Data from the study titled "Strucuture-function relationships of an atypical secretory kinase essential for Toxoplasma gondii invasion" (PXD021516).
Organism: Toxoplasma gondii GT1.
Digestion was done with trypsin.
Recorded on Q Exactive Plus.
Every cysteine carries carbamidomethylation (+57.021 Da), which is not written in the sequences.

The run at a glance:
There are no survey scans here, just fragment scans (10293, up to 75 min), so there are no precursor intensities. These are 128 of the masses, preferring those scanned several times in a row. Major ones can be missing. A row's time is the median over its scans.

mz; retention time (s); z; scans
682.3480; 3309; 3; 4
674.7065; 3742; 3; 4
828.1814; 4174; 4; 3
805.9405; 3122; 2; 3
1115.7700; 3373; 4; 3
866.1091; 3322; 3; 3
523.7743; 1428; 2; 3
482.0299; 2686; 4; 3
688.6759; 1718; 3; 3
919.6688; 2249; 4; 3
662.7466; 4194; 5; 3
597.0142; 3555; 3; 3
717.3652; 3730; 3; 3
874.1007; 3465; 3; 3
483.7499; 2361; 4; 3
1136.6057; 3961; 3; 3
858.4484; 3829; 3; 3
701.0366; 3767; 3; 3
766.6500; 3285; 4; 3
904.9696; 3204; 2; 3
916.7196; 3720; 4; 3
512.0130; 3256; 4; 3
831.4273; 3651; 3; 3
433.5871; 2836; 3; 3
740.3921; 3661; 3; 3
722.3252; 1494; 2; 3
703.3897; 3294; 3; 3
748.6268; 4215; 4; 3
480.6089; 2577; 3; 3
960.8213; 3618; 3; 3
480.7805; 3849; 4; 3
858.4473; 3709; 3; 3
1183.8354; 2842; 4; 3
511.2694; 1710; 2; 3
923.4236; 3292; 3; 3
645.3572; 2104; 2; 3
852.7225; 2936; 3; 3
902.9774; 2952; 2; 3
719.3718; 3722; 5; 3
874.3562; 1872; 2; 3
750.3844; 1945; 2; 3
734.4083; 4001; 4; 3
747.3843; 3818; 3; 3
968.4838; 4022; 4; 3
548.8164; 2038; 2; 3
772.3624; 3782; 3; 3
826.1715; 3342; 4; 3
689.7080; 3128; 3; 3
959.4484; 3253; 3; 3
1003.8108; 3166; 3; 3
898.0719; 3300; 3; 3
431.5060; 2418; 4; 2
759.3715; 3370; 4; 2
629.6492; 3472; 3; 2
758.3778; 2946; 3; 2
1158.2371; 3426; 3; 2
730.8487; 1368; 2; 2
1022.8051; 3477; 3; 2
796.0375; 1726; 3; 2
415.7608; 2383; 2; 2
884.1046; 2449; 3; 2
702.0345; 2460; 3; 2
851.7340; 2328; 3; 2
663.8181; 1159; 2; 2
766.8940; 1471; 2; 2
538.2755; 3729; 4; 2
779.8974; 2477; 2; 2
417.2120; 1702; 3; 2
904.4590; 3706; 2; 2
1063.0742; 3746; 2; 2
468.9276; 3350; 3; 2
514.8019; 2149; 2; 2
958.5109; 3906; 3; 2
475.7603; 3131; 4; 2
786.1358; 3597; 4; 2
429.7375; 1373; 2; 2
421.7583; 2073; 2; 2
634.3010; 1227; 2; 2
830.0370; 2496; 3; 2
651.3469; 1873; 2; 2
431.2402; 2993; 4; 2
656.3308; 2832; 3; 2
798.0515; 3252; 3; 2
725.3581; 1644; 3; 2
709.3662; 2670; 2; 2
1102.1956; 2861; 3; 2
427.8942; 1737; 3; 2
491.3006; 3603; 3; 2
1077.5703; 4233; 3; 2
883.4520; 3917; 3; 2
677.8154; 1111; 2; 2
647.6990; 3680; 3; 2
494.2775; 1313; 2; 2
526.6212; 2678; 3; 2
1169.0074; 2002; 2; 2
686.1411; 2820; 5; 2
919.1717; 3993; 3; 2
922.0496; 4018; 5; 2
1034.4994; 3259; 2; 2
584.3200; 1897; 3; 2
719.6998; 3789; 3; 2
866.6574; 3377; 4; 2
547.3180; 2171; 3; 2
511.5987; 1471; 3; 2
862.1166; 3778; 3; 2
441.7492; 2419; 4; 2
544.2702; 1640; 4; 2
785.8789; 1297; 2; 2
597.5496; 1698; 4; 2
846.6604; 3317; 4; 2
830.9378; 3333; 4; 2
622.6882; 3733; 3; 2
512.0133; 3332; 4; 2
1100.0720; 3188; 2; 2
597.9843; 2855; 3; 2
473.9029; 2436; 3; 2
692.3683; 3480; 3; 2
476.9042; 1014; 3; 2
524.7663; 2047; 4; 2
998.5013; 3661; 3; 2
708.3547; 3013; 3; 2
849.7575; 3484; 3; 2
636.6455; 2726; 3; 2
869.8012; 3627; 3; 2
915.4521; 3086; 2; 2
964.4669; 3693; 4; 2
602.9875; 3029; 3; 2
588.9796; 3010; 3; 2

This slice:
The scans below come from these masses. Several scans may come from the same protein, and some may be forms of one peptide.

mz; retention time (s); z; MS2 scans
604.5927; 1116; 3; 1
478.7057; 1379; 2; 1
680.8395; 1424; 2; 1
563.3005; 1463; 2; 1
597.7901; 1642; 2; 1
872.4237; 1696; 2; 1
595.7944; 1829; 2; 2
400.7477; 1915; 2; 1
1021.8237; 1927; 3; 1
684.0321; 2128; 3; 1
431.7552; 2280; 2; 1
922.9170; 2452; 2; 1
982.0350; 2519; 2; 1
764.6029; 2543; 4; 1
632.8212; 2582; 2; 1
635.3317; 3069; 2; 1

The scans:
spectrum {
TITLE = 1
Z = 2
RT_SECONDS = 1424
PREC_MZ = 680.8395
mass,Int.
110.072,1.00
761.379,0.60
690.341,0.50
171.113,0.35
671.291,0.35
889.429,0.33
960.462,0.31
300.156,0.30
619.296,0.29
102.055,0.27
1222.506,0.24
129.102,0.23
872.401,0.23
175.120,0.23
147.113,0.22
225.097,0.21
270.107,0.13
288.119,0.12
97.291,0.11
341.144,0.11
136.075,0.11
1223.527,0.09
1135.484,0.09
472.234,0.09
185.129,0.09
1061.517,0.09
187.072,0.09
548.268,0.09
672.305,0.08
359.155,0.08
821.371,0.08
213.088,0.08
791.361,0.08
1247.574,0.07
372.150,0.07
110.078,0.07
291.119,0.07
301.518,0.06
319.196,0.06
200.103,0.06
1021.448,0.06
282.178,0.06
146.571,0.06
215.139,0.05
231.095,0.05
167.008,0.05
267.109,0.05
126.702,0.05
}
Peptide: LGETAQAAANDATK (very strong, 99%)
Protein: Uncharacterized protein (TGGT1_297160, S7VZN6)
Identified fragments: 102.055: Imm-E; 129.102: y1-H2O; 147.113: y1; 171.113: b2; 187.072: int GE; 200.103: int AQ; 213.088: int ET-H2O; 231.095: int ET; 270.107: int GET-H2O; 288.119: int GET; 300.156: b3; 319.196: y3; 359.155: int GETA; 372.150: int AAND; 472.234: b5; 548.268: y5; 619.296: y6; 690.341: y7; 761.379: y8; 872.401: y9-NH3; 889.429: y9; 960.462: y10; 1061.517: y11; 1247.574: y13

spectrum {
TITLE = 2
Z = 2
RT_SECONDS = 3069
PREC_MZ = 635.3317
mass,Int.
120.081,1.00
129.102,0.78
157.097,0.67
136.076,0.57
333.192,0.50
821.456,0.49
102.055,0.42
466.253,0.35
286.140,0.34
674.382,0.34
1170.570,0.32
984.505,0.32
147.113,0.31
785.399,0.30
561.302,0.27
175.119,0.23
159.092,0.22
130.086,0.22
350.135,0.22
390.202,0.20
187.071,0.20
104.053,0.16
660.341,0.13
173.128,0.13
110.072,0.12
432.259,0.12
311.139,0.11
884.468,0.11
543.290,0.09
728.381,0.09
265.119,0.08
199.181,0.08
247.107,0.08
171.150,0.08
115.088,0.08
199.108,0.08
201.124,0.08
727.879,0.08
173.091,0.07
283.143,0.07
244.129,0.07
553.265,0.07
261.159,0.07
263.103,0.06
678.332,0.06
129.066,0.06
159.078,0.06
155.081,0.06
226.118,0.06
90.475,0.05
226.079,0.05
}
Peptide: VGEYFIEVWK (very strong, 99%)
Protein: tyrosine--tRNA ligase (TGGT1_251880, S7V0F3)
Identified fragments: 102.055: Imm-E; 120.081: Imm-F; 129.102: a2; 130.086: y1-NH3; 136.076: Imm-Y; 147.113: y1; 157.097: b2; 159.078: int GE-CO; 159.092: Imm-W; 187.071: int GE; 261.159: int FI; 283.143: int YF-CO; 286.140: b3; 311.139: int YF; 333.192: y2; 350.135: int GEY; 390.202: int FIE; 432.259: y3; 543.290: y4-H2O; 553.265: int EYFI; 561.302: y4; 674.382: y5; 821.456: y6; 984.505: y7; 1170.570: y9

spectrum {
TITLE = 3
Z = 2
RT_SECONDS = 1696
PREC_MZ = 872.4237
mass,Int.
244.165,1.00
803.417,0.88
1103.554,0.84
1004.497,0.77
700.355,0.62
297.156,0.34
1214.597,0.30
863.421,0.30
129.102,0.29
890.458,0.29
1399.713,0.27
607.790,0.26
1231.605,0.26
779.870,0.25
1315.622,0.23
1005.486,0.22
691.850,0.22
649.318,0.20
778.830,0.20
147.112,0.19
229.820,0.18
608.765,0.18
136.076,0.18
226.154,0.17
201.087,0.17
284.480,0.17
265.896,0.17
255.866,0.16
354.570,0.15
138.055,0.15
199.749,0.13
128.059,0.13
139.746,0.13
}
Peptide: AEGSPAQVNSPETSELK (very strong, 99%)
Protein: Uncharacterized protein (TGGT1_297160, S7VZN6)
Identified fragments: 129.102: y1-H2O; 147.112: y1; 201.087: b2; 297.156: int PAQ; 607.790: y11-NH3²⁺; 691.850: y13-NH3²⁺; 700.355: y13²⁺; 803.417: y7; 863.421: parent-H2O²⁺; 890.458: y8; 1004.497: y9; 1103.554: y10; 1214.597: y11-NH3; 1231.605: y11; 1399.713: y13

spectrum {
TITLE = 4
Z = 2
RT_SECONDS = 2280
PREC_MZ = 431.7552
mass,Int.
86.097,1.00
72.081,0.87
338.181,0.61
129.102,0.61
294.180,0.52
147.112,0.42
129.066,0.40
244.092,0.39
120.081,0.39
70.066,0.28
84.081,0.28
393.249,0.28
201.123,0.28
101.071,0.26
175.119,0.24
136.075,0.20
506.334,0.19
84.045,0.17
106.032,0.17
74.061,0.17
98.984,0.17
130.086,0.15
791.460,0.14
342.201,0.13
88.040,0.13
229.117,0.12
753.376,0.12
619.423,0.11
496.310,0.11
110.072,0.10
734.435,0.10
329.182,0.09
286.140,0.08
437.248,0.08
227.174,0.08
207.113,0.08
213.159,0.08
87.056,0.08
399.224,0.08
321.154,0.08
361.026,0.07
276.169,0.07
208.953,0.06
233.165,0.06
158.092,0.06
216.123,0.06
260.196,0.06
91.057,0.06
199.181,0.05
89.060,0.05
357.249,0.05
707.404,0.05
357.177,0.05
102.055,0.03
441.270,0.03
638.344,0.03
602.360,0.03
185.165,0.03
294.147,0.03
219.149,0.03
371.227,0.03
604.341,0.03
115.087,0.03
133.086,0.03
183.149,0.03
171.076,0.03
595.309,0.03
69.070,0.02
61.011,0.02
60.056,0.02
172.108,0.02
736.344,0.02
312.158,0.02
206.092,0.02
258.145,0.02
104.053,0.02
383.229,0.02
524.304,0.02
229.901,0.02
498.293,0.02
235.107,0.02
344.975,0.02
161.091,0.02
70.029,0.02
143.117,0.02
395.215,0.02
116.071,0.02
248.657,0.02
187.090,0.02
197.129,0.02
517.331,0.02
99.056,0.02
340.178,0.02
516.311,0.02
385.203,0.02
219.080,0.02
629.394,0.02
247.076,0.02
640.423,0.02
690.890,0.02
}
Peptide: AGDIIVFK (very strong, 99%)
Protein: Signal peptidase complex catalytic subunit SEC11 (TGGT1_280740, A0A125YQA0)
Identified fragments: 72.081: Imm-V; 84.081: Imm-K-NH3; 86.097: Imm-L/I; 88.040: Imm-D; 101.071: a2; 120.081: Imm-F; 129.066: b2; 129.102: y1-H2O; 130.086: y1-NH3; 147.112: y1; 185.165: int IV-CO; 199.181: int II-CO; 201.123: int DI-CO; 213.159: int IV; 227.174: int II; 229.117: int DI; 244.092: b3; 276.169: y2-H2O; 286.140: int GDI; 294.180: y2; 329.182: a4; 342.201: int DII; 357.177: b4; 393.249: y3; 399.224: int GDII; 441.270: int DIIV; 506.334: y4; 619.423: y5; 734.435: y6; 791.460: y7

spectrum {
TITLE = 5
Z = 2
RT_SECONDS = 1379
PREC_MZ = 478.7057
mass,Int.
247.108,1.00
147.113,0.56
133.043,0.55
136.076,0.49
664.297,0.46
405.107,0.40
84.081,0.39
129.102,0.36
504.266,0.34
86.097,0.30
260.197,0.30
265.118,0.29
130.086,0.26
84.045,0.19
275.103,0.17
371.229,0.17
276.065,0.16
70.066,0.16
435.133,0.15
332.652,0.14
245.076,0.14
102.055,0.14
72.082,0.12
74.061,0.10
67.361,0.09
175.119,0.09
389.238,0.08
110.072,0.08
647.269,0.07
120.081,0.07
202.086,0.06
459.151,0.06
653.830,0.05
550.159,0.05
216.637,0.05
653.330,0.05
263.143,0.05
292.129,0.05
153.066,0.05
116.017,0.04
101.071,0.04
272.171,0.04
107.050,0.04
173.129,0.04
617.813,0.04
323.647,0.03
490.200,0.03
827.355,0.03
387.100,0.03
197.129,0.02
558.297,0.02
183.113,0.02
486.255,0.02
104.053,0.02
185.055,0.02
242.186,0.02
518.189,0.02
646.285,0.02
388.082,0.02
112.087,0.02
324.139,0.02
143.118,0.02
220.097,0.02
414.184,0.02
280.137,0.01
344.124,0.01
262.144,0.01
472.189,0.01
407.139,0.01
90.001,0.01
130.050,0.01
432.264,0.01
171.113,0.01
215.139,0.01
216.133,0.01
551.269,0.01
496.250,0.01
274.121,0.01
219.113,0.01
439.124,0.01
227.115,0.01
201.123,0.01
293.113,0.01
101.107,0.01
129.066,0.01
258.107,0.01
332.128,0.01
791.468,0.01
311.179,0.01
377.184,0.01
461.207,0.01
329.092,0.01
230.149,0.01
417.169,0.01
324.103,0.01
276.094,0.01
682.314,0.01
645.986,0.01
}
Peptide: EYCDEIK (very strong, 99%)
Protein: tyrosine--tRNA ligase (TGGT1_251880, S7V0F3)
Identified fragments: 84.045: Imm-E-H2O; 84.081: Imm-K-NH3; 86.097: Imm-L/I; 101.107: Imm-K; 102.055: a1; 129.102: y1-H2O; 130.086: y1-NH3; 133.043: Imm-C(cam); 136.076: Imm-Y; 147.113: y1; 242.186: y2-H2O; 245.076: int DE; 260.197: y2; 265.118: a2; 275.103: b2-H2O; 276.065: int CD; 293.113: b2; 323.647: y5-H2O²⁺; 324.103: int YC; 324.139: y5-NH3²⁺; 332.652: y5²⁺; 371.229: y3-H2O; 389.238: y3; 405.107: int CDE; 414.184: y6²⁺; 435.133: b3-H2O; 439.124: int YCD; 486.255: y4-H2O; 504.266: y4; 518.189: int CDEI; 550.159: b4-H2O; 646.285: y5-H2O; 647.269: y5-NH3; 664.297: y5; 827.355: y6

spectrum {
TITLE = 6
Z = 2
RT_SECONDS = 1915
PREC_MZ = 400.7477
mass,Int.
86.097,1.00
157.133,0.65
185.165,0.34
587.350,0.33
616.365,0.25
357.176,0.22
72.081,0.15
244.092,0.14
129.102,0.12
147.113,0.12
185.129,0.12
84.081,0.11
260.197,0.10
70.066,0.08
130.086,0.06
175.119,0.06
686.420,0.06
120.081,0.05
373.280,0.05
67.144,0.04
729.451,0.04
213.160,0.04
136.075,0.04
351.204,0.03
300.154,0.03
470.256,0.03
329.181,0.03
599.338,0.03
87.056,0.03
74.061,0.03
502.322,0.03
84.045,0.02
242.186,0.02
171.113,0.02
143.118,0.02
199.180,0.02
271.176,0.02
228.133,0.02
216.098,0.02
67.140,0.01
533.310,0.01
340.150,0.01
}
Peptide: ALNEILK (very strong, 99%)
Protein: Putative beta-tubulin cofactor D (TGGT1_297420, S7UKY2)
Identified fragments: 84.045: Imm-E-H2O; 84.081: Imm-K-NH3; 86.097: Imm-L/I; 87.056: Imm-N; 129.102: y1-H2O; 130.086: y1-NH3; 147.113: y1; 157.133: a2; 185.129: b2; 216.098: int NE-CO; 228.133: int LN; 242.186: y2-H2O; 244.092: int NE; 260.197: y2; 271.176: a3; 357.176: int LNE; 373.280: y3; 502.322: y4; 599.338: y5-NH3; 616.365: y5; 729.451: y6

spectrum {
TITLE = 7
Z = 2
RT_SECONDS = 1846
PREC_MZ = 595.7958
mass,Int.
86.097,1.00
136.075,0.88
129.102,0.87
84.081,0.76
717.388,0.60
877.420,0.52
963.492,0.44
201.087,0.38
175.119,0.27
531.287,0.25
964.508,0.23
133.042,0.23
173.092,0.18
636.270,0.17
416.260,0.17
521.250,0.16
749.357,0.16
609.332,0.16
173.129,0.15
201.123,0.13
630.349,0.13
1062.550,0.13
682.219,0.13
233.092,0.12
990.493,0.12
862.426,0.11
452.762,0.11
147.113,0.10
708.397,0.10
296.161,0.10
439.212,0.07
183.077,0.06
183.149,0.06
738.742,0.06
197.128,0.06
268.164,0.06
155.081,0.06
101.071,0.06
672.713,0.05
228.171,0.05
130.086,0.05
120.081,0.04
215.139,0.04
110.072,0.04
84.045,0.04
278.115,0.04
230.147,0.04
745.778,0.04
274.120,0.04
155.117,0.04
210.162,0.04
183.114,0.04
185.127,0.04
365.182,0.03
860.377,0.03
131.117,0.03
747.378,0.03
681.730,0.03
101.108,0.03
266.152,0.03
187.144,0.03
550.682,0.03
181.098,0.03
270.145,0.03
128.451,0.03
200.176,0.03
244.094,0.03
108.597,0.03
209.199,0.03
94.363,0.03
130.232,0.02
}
Peptide: EAICSVDQIR (very strong, 99%)
Protein: Putative translation initiation factor SUI1 (TGGT1_286090, A0A125YYZ3)
Identified fragments: 84.045: Imm-E-H2O; 86.097: Imm-L/I; 101.071: Imm-Q; 133.042: Imm-C(cam); 173.092: a2; 175.119: y1; 183.077: b2-H2O; 201.087: b2; 296.161: b3-H2O; 416.260: y3; 439.212: y7²⁺; 531.287: y4; 630.349: y5; 717.388: y6; 877.420: y7; 990.493: y8

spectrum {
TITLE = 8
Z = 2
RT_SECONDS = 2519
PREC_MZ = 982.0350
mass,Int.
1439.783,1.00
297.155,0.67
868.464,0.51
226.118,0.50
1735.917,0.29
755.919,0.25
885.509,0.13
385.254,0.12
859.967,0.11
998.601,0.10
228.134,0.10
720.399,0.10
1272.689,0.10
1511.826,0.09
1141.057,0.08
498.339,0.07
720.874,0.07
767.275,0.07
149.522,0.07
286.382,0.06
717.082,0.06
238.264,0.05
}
Peptide: VQPQAPAGTDISGGSVLPLR (strong, 90%)
Protein: Putative edge expressed protein (TGGT1_219080, S7V1M7)
Identified fragments: 226.118: int QP; 228.134: b2; 297.155: int PQA; 385.254: y3; 498.339: y4; 720.399: y15²⁺; 755.919: y16²⁺; 859.967: y18-NH3²⁺; 868.464: y18²⁺; 885.509: y9; 998.601: y10; 1439.783: y15; 1735.917: y18

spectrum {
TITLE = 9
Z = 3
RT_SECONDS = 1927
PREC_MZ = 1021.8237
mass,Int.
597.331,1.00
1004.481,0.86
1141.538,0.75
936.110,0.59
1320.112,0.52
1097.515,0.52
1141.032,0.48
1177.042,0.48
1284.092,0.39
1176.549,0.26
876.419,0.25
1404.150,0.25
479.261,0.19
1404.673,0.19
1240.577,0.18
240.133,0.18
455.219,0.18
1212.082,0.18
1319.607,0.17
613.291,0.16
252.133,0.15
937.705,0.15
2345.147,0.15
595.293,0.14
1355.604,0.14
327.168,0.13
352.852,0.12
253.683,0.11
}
Peptide: VGTPAASGAASWGAQGAGEGAEGPTRGDGPPAGAK (strong, 90%)
Protein: Nuclear transport factor 2 (Ntf2) domain-containing protein (TGGT1_243960, A0A125YLE0)
Identified fragments: 240.133: b3-H2O; 252.133: int GPP; 327.168: int GTPA; 479.261: b6-H2O; 597.331: y7; 876.419: y20²⁺; 936.110: y32³⁺; 1004.481: y23²⁺; 1097.515: y24²⁺; 1141.032: y25²⁺; 1141.538: y25²⁺ 13C; 1176.549: b27²⁺; 1177.042: b27²⁺ 13C; 1212.082: y27²⁺; 1240.577: y28²⁺; 1284.092: y29²⁺; 1319.607: y30²⁺; 1320.112: y30²⁺ 13C

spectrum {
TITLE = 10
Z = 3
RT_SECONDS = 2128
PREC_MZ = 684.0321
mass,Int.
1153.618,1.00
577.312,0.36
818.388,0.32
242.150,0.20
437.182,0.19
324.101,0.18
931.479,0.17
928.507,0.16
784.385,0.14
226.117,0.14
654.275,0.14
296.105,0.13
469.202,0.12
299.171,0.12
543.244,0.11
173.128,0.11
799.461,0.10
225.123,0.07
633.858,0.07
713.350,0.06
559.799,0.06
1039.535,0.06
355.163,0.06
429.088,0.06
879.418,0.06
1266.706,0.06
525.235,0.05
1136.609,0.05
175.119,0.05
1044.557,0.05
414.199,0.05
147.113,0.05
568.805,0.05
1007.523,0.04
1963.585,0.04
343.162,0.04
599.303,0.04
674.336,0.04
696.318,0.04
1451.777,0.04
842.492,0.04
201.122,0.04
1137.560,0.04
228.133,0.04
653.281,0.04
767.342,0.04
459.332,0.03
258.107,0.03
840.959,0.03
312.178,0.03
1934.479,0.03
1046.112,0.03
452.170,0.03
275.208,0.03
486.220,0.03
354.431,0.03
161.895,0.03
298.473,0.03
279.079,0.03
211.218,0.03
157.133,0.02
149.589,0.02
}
Peptide: LQEDINALPQENPEALKK (very strong, 99%)
Protein: Erythrocyte membrane pfemp3, related protein (TGGT1_268580, S7WKR9)
Identified fragments: 147.113: y1; 225.123: b2-NH3; 226.117: int PQ; 228.133: int IN; 242.150: b2; 258.107: int QE; 275.208: y2; 299.171: int INA; 343.162: int DIN; 355.163: int PQE; 414.199: int DINA; 459.332: y4; 469.202: int PQEN; 486.220: b4; 568.805: y10-NH3²⁺; 577.312: y10²⁺; 599.303: b5; 633.858: y11²⁺; 696.318: b6-NH3; 713.350: b6; 784.385: b7; 799.461: y7; 928.507: y8; 1039.535: y9-NH3; 1136.609: y10-NH3; 1153.618: y10; 1266.706: y11; 1451.777: y13

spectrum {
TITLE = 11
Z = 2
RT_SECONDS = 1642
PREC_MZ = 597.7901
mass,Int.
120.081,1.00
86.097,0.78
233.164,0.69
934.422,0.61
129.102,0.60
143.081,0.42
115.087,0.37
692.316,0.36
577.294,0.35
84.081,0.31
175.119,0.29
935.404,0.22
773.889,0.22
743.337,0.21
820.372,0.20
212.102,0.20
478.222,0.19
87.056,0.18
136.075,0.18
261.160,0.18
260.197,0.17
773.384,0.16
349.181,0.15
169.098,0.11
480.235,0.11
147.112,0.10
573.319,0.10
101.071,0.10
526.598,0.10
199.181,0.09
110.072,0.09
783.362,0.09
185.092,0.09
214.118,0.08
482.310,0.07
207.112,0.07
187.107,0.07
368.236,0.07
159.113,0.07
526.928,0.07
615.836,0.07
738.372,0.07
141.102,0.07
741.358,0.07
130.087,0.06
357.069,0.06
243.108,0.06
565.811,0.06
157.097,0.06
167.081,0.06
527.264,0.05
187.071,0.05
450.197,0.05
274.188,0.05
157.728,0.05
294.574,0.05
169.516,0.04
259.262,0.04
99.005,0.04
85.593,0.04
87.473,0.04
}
Peptide: FLNQDVESSR (very strong, 99%)
Protein: Cullin family protein (TGGT1_316660, S7UL57)
Identified fragments: 86.097: Imm-L/I; 87.056: Imm-N; 101.071: Imm-Q; 120.081: Imm-F; 175.119: y1; 233.164: a2; 243.108: int NQ; 261.160: b2; 349.181: y3; 478.222: y4; 577.294: y5; 692.316: y6; 820.372: y7; 934.422: y8

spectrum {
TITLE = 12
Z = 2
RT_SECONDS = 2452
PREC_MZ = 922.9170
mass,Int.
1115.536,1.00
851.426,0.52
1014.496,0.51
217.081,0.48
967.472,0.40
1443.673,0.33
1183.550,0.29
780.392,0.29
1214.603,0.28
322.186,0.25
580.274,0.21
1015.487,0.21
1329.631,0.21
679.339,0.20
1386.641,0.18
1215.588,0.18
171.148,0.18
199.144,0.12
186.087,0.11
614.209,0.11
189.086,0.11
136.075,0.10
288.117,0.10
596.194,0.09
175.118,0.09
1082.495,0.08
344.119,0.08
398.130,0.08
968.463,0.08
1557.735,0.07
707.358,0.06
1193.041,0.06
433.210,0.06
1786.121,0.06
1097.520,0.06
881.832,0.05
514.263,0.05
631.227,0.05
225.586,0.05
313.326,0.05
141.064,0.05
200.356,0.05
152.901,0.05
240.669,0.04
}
Peptide: SEANGGDVTYATVEEFR (very strong, 99%)
Protein: tyrosine--tRNA ligase (TGGT1_251880, S7V0F3)
Identified fragments: 136.075: Imm-Y; 175.118: y1; 186.087: int AN; 189.086: a2; 217.081: b2; 288.117: b3; 322.186: y2; 344.119: int NGGD; 580.274: y4; 614.209: b7-NH3; 631.227: b7; 679.339: y5; 780.392: y6; 851.426: y7; 1014.496: y8; 1097.520: y9-H2O; 1115.536: y9; 1214.603: y10; 1329.631: y11; 1386.641: y12; 1443.673: y13; 1557.735: y14

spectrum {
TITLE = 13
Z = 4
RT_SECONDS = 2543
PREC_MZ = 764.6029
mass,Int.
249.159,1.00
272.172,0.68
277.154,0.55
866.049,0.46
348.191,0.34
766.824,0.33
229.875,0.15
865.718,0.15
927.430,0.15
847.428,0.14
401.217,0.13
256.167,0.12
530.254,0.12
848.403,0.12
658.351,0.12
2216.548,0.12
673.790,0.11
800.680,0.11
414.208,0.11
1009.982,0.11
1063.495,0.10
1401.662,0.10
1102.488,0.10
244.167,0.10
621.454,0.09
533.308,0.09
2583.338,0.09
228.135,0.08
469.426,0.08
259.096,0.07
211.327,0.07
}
Peptide: YLALPVHCDNLNLGEEDEEDAKEEPR (strong, 90%)
Protein: Erythrocyte membrane pfemp3, related protein (TGGT1_268580, S7WKR9)
Identified fragments: 228.135: int NL; 249.159: a2; 272.172: y2; 277.154: b2; 348.191: b3; 401.217: y3; 530.254: y4; 658.351: y5; 673.790: y11²⁺; 766.824: y13²⁺; 865.718: y22³⁺; 866.049: y22³⁺ 13C; 1102.488: y9

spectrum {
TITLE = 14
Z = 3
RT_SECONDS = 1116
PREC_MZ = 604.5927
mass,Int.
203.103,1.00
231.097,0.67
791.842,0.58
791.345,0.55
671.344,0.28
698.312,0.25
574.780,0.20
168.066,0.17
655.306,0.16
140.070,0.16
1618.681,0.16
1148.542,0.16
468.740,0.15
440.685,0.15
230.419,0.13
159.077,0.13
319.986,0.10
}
Peptide: TEADSCPDHQGPENVR (strong, 90%)
Protein: Uncharacterized protein (TGGT1_222050, S7UL56)
Identified fragments: 203.103: a2; 231.097: b2; 468.740: y8²⁺; 574.780: y10²⁺; 671.344: y6; 698.312: y12²⁺; 791.345: y14²⁺; 791.842: y14²⁺ 13C; 1148.542: y10

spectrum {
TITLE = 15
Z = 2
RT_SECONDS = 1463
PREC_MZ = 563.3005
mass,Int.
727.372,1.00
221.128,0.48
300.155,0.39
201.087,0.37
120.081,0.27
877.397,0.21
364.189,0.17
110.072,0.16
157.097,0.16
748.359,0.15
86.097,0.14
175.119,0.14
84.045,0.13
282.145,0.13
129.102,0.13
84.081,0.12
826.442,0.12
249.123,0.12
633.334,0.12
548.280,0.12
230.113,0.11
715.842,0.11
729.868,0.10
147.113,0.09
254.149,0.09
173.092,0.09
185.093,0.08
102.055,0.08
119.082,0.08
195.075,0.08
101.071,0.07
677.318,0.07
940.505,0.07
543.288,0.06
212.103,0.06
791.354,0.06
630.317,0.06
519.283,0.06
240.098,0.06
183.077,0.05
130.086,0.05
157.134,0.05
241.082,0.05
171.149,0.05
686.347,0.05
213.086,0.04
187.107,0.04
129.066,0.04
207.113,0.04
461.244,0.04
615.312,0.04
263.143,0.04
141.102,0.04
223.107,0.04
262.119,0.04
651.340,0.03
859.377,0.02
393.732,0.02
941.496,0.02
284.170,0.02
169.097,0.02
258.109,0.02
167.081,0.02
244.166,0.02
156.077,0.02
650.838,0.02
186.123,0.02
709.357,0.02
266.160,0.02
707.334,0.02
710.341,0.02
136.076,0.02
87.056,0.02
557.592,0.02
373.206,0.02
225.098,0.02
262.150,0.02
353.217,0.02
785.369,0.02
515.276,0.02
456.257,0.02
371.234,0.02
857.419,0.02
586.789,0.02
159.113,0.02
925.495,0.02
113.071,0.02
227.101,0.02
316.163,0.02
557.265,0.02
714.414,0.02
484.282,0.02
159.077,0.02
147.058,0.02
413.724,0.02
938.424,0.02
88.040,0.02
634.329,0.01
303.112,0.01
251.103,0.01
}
Peptide: EAVVPSSPSPR (very strong, 99%)
Protein: Nuclear transport factor 2 (Ntf2) domain-containing protein (TGGT1_243960, A0A125YLE0)
Identified fragments: 84.045: Imm-E-H2O; 102.055: a1; 173.092: a2; 175.119: y1; 183.077: b2-H2O; 201.087: b2; 263.143: y5-H2O²⁺; 282.145: b3-H2O; 300.155: b3; 364.189: y7²⁺; 413.724: y8²⁺; 456.257: y4; 543.288: y5; 630.317: y6; 709.357: y7-H2O; 710.341: y7-NH3; 727.372: y7; 826.442: y8

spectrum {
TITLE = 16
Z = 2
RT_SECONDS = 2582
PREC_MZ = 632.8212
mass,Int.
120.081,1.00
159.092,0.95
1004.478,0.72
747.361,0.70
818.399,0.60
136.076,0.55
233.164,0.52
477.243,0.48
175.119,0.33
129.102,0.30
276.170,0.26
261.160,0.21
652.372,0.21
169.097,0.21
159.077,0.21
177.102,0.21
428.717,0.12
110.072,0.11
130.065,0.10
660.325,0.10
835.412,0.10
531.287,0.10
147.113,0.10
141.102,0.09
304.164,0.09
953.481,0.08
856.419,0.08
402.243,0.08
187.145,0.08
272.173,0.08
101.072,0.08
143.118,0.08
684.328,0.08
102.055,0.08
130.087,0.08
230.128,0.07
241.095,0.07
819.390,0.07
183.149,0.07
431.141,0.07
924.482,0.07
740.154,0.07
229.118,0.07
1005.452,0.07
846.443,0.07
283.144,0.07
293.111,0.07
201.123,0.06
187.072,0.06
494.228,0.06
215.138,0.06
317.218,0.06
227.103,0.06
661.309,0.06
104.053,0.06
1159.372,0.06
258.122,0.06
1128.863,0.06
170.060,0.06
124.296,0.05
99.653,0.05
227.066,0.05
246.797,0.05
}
Peptide: FLWASEEINR (very strong, 99%)
Protein: tyrosine--tRNA ligase (TGGT1_251880, S7V0F3)
Identified fragments: 102.055: Imm-E; 120.081: Imm-F; 159.077: int AS; 159.092: Imm-W; 175.119: y1; 230.128: int WA-CO; 233.164: a2; 258.122: int WA; 261.160: b2; 402.243: y3; 494.228: y8-NH3²⁺; 531.287: y4; 660.325: y5; 747.361: y6; 818.399: y7; 1004.478: y8

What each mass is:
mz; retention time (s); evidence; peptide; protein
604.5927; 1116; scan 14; TEADSCPDHQGPENVR; Uncharacterized protein (S7UL56)
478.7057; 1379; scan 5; EYCDEIK; tyrosine--tRNA ligase (S7V0F3)
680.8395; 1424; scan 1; LGETAQAAANDATK; Uncharacterized protein (S7VZN6)
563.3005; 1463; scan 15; EAVVPSSPSPR; Nuclear transport factor 2 (Ntf2) domain-containing protein (A0A125YLE0)
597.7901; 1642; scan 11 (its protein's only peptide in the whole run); FLNQDVESSR; Cullin family protein (S7UL57) (rests on one peptide)
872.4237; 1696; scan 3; AEGSPAQVNSPETSELK; Uncharacterized protein (S7VZN6)
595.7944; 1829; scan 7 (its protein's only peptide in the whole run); EAICSVDQIR; Putative translation initiation factor SUI1 (A0A125YYZ3) (rests on one peptide)
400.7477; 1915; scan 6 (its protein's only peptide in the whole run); ALNEILK; Putative beta-tubulin cofactor D (S7UKY2) (rests on one peptide)
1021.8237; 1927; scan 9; VGTPAASGAASWGAQGAGEGAEGPTRGDGPPAGAK; Nuclear transport factor 2 (Ntf2) domain-containing protein (A0A125YLE0)
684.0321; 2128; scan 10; LQEDINALPQENPEALKK; Erythrocyte membrane pfemp3, related protein (S7WKR9)
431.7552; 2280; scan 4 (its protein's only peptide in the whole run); AGDIIVFK; Signal peptidase complex catalytic subunit SEC11 (A0A125YQA0) (rests on one peptide)
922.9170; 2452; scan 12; SEANGGDVTYATVEEFR; tyrosine--tRNA ligase (S7V0F3)
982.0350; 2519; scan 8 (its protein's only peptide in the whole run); VQPQAPAGTDISGGSVLPLR; Putative edge expressed protein (S7V1M7) (rests on one peptide)
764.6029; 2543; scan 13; YLALPVHCDNLNLGEEDEEDAKEEPR; Erythrocyte membrane pfemp3, related protein (S7WKR9)
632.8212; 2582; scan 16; FLWASEEINR; tyrosine--tRNA ligase (S7V0F3)
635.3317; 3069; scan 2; VGEYFIEVWK; tyrosine--tRNA ligase (S7V0F3)

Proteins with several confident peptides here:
- Scans 1 and 3: 2 peptides of Uncharacterized protein (TGGT1_297160, S7VZN6). These scans cover residues 149-165 and 448-461 of its 564 residues.
- Scans 2, 5, 12 and 16: 4 peptides of tyrosine--tRNA ligase (TGGT1_251880, S7V0F3). These scans cover residues 283-292, 303-312, 386-392 and 472-488 of its 540 residues.
- Scans 9 and 15: 2 peptides of Nuclear transport factor 2 (Ntf2) domain-containing protein (TGGT1_243960, A0A125YLE0). These scans cover residues 335-345 and 549-583 of its 797 residues.
- Scans 10 and 13: 2 peptides of Erythrocyte membrane pfemp3, related protein (TGGT1_268580, S7WKR9). These scans cover residues 265-290 and 381-398 of its 476 residues.